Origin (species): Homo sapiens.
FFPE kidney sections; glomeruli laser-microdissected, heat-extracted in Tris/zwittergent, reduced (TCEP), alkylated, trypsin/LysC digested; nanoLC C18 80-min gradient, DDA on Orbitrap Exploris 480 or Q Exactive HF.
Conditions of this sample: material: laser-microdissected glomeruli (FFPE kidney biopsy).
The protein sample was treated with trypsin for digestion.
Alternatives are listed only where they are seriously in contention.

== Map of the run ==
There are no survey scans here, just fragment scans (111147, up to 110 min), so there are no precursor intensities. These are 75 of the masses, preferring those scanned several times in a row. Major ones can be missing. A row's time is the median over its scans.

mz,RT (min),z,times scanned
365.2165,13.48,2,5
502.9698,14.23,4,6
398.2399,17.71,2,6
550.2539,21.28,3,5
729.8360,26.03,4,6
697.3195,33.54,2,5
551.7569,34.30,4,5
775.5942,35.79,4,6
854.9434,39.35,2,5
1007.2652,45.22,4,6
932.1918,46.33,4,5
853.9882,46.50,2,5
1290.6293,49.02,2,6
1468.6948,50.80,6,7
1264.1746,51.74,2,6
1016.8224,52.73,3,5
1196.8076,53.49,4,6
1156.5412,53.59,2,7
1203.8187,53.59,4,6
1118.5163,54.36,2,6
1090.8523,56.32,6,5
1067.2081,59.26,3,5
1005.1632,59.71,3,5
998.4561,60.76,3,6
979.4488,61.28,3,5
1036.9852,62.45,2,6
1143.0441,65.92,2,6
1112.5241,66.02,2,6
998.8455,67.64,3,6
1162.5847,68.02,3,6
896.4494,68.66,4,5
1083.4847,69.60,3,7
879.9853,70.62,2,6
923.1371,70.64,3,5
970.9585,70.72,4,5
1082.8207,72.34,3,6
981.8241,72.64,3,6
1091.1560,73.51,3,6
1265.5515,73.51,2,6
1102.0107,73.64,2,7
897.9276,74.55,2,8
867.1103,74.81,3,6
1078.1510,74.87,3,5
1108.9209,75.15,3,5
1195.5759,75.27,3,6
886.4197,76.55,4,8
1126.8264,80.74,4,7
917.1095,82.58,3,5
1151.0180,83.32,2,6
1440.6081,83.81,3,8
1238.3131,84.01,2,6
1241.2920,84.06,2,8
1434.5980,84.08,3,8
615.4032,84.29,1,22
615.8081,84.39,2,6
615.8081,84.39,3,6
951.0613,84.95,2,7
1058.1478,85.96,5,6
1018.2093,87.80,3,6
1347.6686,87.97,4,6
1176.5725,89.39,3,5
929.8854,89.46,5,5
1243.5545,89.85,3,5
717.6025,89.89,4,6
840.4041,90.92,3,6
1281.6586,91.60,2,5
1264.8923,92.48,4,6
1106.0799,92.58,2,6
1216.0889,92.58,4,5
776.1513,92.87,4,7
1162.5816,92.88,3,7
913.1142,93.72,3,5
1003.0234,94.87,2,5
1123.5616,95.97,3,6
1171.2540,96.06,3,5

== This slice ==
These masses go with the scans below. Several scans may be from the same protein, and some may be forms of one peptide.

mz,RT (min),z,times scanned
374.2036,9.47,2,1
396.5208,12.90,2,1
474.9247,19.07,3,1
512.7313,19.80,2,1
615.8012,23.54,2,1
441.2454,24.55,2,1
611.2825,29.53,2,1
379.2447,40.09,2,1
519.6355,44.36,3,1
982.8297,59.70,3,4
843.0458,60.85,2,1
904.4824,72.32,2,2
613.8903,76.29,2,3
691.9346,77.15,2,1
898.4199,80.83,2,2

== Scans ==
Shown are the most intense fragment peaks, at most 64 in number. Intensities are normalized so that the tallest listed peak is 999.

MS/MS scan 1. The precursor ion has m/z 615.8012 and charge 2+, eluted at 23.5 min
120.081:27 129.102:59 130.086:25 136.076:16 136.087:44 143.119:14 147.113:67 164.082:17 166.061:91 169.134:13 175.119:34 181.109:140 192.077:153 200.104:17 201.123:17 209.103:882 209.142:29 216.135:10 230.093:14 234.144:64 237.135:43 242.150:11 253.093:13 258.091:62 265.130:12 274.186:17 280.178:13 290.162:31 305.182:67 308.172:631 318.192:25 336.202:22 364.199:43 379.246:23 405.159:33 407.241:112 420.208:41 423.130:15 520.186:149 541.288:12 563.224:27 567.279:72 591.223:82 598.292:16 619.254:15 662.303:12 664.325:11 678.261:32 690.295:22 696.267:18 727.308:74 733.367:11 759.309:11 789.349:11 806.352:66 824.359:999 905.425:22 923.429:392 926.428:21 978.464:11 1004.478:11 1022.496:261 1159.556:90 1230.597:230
Leading candidate: AHVVPC(+57.02)FDASK
Conf.: 99%
Lower-ranked matches: n/a
Annotated peaks: 824.359 [y7], 209.103 [b2], 308.172 [b3], 923.429 [y8], 1022.496 [y9], 1230.597 [precursor], 520.186 [PC(+57.02)FD internal], 181.109 [a2], 407.241 [b4], 1159.556 [y10], 591.223 [PC(+57.02)FDA internal], 727.308 [y6], 567.279 [y5], 305.182 [y3], 147.113 [y1], 806.352 [y7-H2O], 234.144 [y2], 258.091 [PC(+57.02) internal], 129.102 [y1-H2O], 237.135 [HV internal], 420.208 [y4], 405.159 [PC(+57.02)F internal], 290.162 [b3-H2O], 209.142 [HV-CO internal], 120.081 [imm F], 130.086 [y1-NH3], 379.246 [a4], 336.202 [HVV internal], 905.425 [y8-H2O], 926.428 [b8], 423.130 [C(+57.02)FD internal], 230.093 [PC(+57.02)-CO internal], 280.178 [a3], 1004.478 [y9-H2O], 664.325 [b6], 216.135 [y2-H2O]

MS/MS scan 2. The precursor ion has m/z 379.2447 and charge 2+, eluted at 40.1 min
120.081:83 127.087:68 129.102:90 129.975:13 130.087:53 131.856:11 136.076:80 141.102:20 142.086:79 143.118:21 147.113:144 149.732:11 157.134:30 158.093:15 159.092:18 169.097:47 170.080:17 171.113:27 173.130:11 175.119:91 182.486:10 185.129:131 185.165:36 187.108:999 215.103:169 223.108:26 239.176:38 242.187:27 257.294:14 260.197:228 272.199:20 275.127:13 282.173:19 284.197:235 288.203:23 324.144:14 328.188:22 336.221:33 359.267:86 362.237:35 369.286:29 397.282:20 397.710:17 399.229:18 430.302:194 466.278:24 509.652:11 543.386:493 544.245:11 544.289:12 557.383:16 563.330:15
Leading candidate: DVLAVIK
Conf.: 95%
Lower-ranked matches: n/a
Annotated peaks: 187.108 [a2], 543.386 [y5], 284.197 [VLA internal], 260.197 [y2], 430.302 [y4], 215.103 [b2], 147.113 [y1], 185.129 [LA internal], 129.102 [y1-H2O], 359.267 [y3], 130.087 [y1-NH3], 157.134 [LA-CO internal], 242.187 [y2-H2O], 171.113 [AV internal], 328.188 [b3], 143.118 [AV-CO internal], 397.282 [LAVI internal], 272.199 [y5^2], 399.229 [b4]

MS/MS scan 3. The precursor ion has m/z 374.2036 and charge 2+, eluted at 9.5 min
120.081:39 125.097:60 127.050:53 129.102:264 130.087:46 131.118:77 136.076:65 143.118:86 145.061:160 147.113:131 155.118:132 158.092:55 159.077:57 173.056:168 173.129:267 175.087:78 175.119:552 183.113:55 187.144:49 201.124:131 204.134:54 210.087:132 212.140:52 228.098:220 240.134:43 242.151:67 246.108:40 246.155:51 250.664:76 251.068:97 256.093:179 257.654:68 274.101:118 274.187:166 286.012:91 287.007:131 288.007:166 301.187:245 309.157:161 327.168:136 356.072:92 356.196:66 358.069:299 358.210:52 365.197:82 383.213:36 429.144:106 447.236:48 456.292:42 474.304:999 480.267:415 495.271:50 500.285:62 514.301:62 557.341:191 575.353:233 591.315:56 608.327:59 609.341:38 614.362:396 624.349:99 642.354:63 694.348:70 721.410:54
Leading candidate: DGTVTVR
Conf.: 95%
Lower-ranked matches: n/a
Annotated peaks: 474.304 [y4], 175.119 [y1], 614.362 [y6-H2O], 173.129 [TV-CO internal], 575.353 [y5], 557.341 [y5-H2O], 256.093 [b3-H2O], 173.056 [b2], 274.187 [y2], 145.061 [a2], 201.124 [TV internal], 274.101 [b3], 365.197 [precursor-H2O^2], 159.077 [GT internal], 158.092 [y1-NH3], 183.113 [TV-H2O internal], 358.210 [y3-NH3], 456.292 [y4-H2O], 246.108 [a3]

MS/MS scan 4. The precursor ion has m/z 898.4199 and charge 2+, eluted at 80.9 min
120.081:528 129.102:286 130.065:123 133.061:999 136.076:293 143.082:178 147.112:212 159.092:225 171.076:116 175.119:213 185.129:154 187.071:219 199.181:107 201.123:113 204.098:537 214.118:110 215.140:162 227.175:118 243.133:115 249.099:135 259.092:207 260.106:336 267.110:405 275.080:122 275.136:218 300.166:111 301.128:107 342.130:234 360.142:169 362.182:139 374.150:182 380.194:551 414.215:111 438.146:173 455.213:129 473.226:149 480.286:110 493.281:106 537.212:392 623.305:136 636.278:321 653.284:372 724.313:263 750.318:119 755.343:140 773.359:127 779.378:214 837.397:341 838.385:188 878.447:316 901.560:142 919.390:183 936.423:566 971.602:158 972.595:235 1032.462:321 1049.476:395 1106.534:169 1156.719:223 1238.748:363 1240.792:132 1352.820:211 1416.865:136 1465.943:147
Leading candidate: VC(+57.02)NYVNWIQ(+0.98)Q(+0.98)TIAAN
Conf.: 85%
Lower-ranked matches: n/a
Annotated peaks: 133.061 [y1], 204.098 [y2], 1049.476 [b8], 537.212 [b4], 260.106 [b2], 636.278 [b5], 1032.462 [b8-NH3], 136.076 [imm Y], 342.130 [Q(+0.98)Q(+0.98)T-H2O internal], 159.092 [imm W], 187.071 [y2-NH3], 275.136 [y3], 919.390 [b7-NH3], 374.150 [b3], 438.146 [C(+57.02)NY internal], 360.142 [Q(+0.98)Q(+0.98)T internal], 473.226 [IQ(+0.98)Q(+0.98)T internal], 750.318 [b6], 414.215 [NWI internal]

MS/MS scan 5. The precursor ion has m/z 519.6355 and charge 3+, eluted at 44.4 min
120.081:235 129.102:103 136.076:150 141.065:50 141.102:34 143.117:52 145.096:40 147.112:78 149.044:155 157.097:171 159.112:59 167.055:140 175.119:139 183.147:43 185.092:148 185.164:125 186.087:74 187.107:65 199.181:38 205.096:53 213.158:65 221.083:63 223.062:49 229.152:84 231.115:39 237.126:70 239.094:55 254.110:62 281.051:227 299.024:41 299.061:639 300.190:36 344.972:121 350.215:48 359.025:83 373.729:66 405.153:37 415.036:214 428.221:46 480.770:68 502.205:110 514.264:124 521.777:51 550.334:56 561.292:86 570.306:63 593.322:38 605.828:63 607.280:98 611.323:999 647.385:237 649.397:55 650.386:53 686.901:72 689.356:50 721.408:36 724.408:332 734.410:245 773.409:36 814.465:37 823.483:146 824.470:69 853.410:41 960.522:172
Leading candidate: SPSVLLHVLPPQNR
Conf.: 99%
Lower-ranked matches: n/a
Annotated peaks: 611.323 [y5], 724.408 [y6], 734.410 [b7], 647.385 [PSVLLH internal], 960.522 [y8], 157.097 [a2], 185.092 [b2], 823.483 [y7], 175.119 [y1], 514.264 [y4], 686.901 [y12^2], 480.770 [y8^2], 254.110 [b3-H2O], 350.215 [LHV internal], 300.190 [SVL internal]

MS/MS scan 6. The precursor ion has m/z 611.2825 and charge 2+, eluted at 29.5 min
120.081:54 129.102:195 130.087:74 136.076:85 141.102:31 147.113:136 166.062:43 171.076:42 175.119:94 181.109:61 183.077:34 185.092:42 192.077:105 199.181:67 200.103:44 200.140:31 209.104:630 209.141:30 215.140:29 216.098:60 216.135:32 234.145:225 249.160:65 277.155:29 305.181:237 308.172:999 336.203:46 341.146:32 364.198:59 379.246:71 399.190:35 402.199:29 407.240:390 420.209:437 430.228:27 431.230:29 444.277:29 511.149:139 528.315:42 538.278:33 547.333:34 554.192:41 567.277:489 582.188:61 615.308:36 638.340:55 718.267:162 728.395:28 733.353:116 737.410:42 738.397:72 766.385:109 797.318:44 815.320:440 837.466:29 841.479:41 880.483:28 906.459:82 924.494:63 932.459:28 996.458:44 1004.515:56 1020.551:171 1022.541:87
Against scan 1, the neutral mass is about 9.04 Da lighter. Recurring here: that scan's b2, b3, b4, y1, y2, y3, y4 and y5. Shifted by that mass: scan 1's y6 to 718.267, y7 to 815.320.
Leading candidate: AHVVPC(+47.98)FDASK
Conf.: 90%
Lower-ranked matches: n/a
Annotated peaks: 308.172 [b3], 209.104 [b2], 567.277 [y5], 815.320 [y7], 420.209 [y4], 407.240 [b4], 305.181 [y3], 234.145 [y2], 129.102 [y1-H2O], 718.267 [y6], 511.149 [PC(+47.98)FD internal], 147.113 [y1], 130.087 [y1-NH3], 379.246 [a4], 582.188 [PC(+47.98)FDA internal], 181.109 [a2], 120.081 [imm F], 336.203 [HVV internal], 797.318 [y7-H2O], 216.135 [y2-H2O], 402.199 [y4-H2O]

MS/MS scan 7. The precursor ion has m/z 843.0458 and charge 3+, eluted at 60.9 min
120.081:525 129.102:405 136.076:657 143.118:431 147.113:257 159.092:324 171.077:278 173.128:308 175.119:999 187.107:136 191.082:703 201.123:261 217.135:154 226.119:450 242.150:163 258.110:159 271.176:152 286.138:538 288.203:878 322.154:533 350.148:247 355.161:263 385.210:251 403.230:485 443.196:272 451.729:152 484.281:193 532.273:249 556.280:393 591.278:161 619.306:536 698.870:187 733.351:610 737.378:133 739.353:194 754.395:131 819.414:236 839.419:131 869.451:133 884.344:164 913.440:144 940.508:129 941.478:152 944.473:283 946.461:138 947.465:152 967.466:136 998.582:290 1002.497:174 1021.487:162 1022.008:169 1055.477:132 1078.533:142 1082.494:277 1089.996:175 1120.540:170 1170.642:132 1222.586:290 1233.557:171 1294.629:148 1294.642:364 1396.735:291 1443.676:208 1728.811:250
Leading candidate: YWPQEAGEYAVHVLC(+47.98)NSEDIR
Conf.: 40%
Lower-ranked matches: n/a
Annotated peaks: 175.119 [y1], 288.203 [y2], 136.076 [imm Y], 733.351 [y6], 619.306 [y5], 322.154 [a2], 403.230 [y3], 159.092 [imm W], 355.161 [PQE internal], 532.273 [y4], 350.148 [b2], 1233.557 [y10], 884.344 [y7], 258.110 [EAG internal], 271.176 [y2-NH3]

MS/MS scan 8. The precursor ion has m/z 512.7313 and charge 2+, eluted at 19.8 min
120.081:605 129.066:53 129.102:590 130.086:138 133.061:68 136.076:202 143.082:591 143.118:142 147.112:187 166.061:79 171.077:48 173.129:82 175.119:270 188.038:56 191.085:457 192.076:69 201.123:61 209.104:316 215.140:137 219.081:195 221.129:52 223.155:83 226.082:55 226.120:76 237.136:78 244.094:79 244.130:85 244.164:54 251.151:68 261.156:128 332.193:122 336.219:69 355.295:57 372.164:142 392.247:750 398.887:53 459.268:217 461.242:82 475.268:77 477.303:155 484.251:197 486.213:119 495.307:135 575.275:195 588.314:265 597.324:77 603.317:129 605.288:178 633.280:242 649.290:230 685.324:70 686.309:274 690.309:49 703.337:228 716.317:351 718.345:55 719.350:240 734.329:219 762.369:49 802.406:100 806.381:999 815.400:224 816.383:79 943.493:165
Leading candidate: SMSMEGNIR
Conf.: 99%
Lower-ranked matches: n/a
Annotated peaks: 806.381 [y7], 191.085 [a2], 175.119 [y1], 588.314 [y5], 719.350 [y6], 459.268 [y4], 219.081 [b2]
Likely interfering peptide: AHYGGFTVQNEANK [z=3] - 147.112 [y1], 209.104 [b2], 261.156 [y2], 332.193 [y3], 486.213 [b5], 575.275 [y5], 633.280 [b6], 703.337 [y6], 734.329 [b7], 802.406 [y7]

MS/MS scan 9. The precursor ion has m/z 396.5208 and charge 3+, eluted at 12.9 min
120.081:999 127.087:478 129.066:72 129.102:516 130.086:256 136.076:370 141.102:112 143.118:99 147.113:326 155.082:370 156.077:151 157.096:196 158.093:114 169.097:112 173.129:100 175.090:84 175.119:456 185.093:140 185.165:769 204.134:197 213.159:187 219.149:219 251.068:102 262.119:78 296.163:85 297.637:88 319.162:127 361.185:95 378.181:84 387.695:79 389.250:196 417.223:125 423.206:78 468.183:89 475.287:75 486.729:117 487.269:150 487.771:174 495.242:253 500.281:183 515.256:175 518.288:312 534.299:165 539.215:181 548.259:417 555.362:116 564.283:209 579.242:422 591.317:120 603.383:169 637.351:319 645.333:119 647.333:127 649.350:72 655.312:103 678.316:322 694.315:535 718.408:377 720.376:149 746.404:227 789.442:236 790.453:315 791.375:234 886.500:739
Leading candidate: SNHEAMETLR
Conf.: 90%
Lower-ranked matches: n/a
Annotated peaks: 175.119 [y1], 518.288 [y4], 389.250 [y3], 500.281 [y4-H2O], 539.215 [b5], 720.376 [y6], 158.093 [y1-NH3], 468.183 [b4]

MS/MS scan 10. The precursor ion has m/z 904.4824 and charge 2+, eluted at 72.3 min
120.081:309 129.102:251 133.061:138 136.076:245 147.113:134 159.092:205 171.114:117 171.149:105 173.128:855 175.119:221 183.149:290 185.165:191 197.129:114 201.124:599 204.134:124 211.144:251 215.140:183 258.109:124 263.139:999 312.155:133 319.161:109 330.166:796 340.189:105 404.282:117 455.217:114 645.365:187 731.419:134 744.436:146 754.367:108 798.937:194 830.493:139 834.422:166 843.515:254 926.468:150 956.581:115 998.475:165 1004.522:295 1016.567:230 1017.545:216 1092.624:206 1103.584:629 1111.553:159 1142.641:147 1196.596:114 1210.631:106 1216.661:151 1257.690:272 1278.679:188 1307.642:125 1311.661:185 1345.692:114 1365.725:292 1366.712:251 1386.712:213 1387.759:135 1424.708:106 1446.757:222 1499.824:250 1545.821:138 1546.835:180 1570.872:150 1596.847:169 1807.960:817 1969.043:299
Leading candidate: TVEISGEGGPLGIHVVPF
Conf.: 90%
Lower-ranked matches: n/a
Annotated peaks: 263.139 [y2], 173.128 [a2], 1807.960 [precursor], 330.166 [b3], 201.124 [b2], 120.081 [imm F], 1365.725 [y14], 1446.757 [b15], 1092.624 [y11], 1278.679 [y13], 1546.835 [b16 iso1], 1545.821 [b16], 312.155 [b3-H2O], 1210.631 [b13]

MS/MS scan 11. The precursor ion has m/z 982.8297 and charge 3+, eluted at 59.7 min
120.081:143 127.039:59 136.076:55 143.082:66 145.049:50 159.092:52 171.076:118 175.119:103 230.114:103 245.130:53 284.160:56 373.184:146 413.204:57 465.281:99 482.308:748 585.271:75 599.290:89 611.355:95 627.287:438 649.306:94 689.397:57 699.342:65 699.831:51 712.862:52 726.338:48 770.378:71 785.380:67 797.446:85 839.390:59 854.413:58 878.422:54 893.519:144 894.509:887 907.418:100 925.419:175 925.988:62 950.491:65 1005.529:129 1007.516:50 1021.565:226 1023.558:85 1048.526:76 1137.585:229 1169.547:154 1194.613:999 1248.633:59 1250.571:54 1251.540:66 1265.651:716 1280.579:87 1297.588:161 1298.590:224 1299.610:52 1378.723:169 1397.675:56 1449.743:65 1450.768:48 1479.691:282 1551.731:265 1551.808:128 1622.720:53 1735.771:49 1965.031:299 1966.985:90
Leading candidate: FGGEHVPNSPFQVTALAGDQPSVQ(+0.98)PPLR
Conf.: 99%
Lower-ranked matches: n/a
Annotated peaks: 1194.613 [y11], 894.509 [y8], 482.308 [y4], 1265.651 [y12], 627.287 [b6], 1479.691 [b14-H2O], 1551.731 [b15-NH3], 1137.585 [y10], 1298.590 [b12 iso1], 925.419 [b9], 1378.723 [y13], 1297.588 [b12], 1169.547 [b11], 373.184 [PFQ internal], 120.081 [imm F], 1005.529 [y9-NH3], 175.119 [y1], 907.418 [b9-H2O], 465.281 [y4-NH3], 611.355 [y5], 649.306 [b12^2], 599.290 [a6], 1280.579 [b12-NH3], 797.446 [y7], 585.271 [b11^2], 1449.743 [y14], 1248.633 [y12-NH3], 413.204 [PSVQ(+0.98) internal], 284.160 [PSV internal], 245.130 [PF internal]

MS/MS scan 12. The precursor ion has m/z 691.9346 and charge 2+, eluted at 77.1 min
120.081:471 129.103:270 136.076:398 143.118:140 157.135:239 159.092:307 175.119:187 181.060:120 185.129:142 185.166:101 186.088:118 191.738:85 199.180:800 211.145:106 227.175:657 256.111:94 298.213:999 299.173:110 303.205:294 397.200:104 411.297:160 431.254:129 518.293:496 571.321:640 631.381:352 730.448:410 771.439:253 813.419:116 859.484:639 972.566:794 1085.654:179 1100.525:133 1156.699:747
Leading candidate: LIALLEVLSQK(+27.99)K
Conf.: 90%
Lower-ranked matches: n/a
Annotated peaks: 298.213 [b3], 199.180 [a2], 972.566 [y8], 1156.699 [y10], 227.175 [b2], 859.484 [y7], 518.293 [y4], 730.448 [y6], 631.381 [y5], 303.205 [y2], 129.103 [y1-H2O], 157.135 [IA-CO internal], 1085.654 [y9], 411.297 [b4], 185.129 [IA internal], 431.254 [y3]

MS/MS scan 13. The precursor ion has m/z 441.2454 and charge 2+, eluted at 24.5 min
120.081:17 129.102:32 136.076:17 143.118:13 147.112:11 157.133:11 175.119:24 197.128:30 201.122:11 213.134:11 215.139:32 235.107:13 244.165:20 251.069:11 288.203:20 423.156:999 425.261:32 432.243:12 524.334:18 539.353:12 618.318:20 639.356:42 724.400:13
Leading candidate: ELDVHLR
Conf.: 90%
Lower-ranked matches: n/a
Annotated peaks: 639.356 [y5], 425.261 [y3], 215.139 [a2], 175.119 [y1], 288.203 [y2], 524.334 [y4], 432.243 [precursor-H2O^2]

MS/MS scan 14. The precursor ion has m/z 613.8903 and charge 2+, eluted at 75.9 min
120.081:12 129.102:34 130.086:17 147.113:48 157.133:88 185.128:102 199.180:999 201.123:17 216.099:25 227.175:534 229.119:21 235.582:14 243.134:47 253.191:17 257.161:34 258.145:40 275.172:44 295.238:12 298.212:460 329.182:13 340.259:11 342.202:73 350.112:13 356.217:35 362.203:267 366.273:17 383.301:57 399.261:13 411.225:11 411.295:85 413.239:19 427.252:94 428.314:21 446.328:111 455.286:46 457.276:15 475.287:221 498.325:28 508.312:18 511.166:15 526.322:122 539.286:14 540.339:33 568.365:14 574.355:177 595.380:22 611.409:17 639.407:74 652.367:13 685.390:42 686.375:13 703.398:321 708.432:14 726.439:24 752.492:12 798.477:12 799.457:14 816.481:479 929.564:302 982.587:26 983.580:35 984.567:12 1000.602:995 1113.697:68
Against scan 12, this peptide measures about 156.09 Da lighter. Shared peaks include scan 12's b2, b3 and b4. Moved by the same mass: that scan's y2 to 147.113 (y1 here), y3 to 275.172 (y2 here), y4 to 362.203 (y3 here), y5 to 475.287 (y4 here), y6 to 574.355 (y5 here).
Leading candidate: LIALLEVLSQK
Conf.: 99%
Lower-ranked matches: n/a
Annotated peaks: 199.180 [a2], 1000.602 [y9], 227.175 [b2], 816.481 [y7], 298.212 [b3], 703.398 [y6], 929.564 [y8], 362.203 [y3], 475.287 [y4], 574.355 [y5], 185.128 [IA internal], 427.252 [ALLE internal], 157.133 [IA-CO internal], 411.295 [b4], 342.202 [LEV internal], 383.301 [a4], 147.113 [y1], 243.134 [LE internal], 455.286 [LLEV internal], 275.172 [y2], 685.390 [y6-H2O], 258.145 [y2-NH3], 356.217 [LLE internal], 983.580 [y9-NH3], 129.102 [y1-H2O], 257.161 [y2-H2O], 982.587 [y9-H2O], 216.099 [SQ internal], 229.119 [EV internal], 130.086 [y1-NH3], 201.123 [LS internal], 457.276 [y4-H2O], 799.457 [y7-NH3], 686.375 [y6-NH3], 329.182 [LSQ internal], 752.492 [b7], 798.477 [y7-H2O]

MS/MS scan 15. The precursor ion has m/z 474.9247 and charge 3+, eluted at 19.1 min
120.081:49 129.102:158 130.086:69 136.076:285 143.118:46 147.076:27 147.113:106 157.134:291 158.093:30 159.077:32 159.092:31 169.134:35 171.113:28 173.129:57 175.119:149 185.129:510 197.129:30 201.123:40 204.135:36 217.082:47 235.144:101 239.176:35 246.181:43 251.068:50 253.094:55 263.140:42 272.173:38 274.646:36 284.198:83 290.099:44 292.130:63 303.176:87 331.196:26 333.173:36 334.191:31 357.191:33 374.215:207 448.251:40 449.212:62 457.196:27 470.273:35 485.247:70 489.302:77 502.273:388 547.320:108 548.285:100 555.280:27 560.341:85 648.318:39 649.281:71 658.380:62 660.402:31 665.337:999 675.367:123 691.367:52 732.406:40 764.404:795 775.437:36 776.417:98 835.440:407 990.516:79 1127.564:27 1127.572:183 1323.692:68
Leading candidate: VPVHDVTDASK(+27.99)VK
Conf.: 90%
Lower-ranked matches: n/a
Annotated peaks: 1127.572 [y10], 129.102 [y1-H2O], 675.367 [y6], 147.113 [y1], 548.285 [b5], 776.417 [y7], 560.341 [y5], 990.516 [y9], 489.302 [y4], 130.086 [y1-NH3], 1323.692 [y12], 246.181 [y2], 274.646 [b5^2], 169.134 [a2], 197.129 [b2], 555.280 [y10-H2O^2]

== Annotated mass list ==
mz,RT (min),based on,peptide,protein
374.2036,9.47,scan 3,DGTVTVR,FLNA (or a close relative)
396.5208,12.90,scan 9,SNHEAMETLR,PARD3B
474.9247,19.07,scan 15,VPVHDVTDASK(+27.99)VK,FLNA
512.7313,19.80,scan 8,SMSMEGNIR,PARD3B
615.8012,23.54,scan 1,AHVVPC(+57.02)FDASK,FLNA
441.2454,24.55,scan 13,ELDVHLR,MAGI2
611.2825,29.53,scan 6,AHVVPC(+47.98)FDASK,FLNA
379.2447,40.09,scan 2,DVLAVIK,MAGI2
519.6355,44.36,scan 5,SPSVLLHVLPPQNR,PARD3B
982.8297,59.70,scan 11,FGGEHVPNSPFQVTALAGDQPSVQ(+0.98)PPLR,FLNA
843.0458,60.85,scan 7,YWPQEAGEYAVHVLC(+47.98)NSEDIR (only a guess),"FLNA, if the peptide is right"
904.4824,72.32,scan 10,TVEISGEGGPLGIHVVPF,PARD3B
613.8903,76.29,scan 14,LIALLEVLSQK,FLNA (or a close relative)
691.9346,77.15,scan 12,LIALLEVLSQK(+27.99)K,FLNA
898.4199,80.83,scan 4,VC(+57.02)NYVNWIQ(+0.98)Q(+0.98)TIAAN,"Trypsin (P00761) of Sus scrofa, a contaminant"

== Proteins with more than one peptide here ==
- Scans 1, 3, 6, 11, 12, 14 and 15: 6 peptides of Filamin-A (FLNA, P21333). These scans cover residues 77-88, 1152-1162, 1440-1452, 1726-1753 and 1825-1831 of its 2647 residues. 2 of the peptides could also come from a close relative. Scan 7 may belong here too.
- Scans 2 and 13: 2 peptides of Membrane-associated guanylate kinase, WW and PDZ domain-containing protein 2 (MAGI2, Q86UL8). These scans cover residues 81-87 and 776-782 of its 1455 residues.
- Scans 5, 8, 9 and 10: 4 peptides of Partitioning defective 3 homolog B (PARD3B, Q8TEW8). These scans cover residues 203-220, 280-293, 562-571 and 573-581 of its 1205 residues.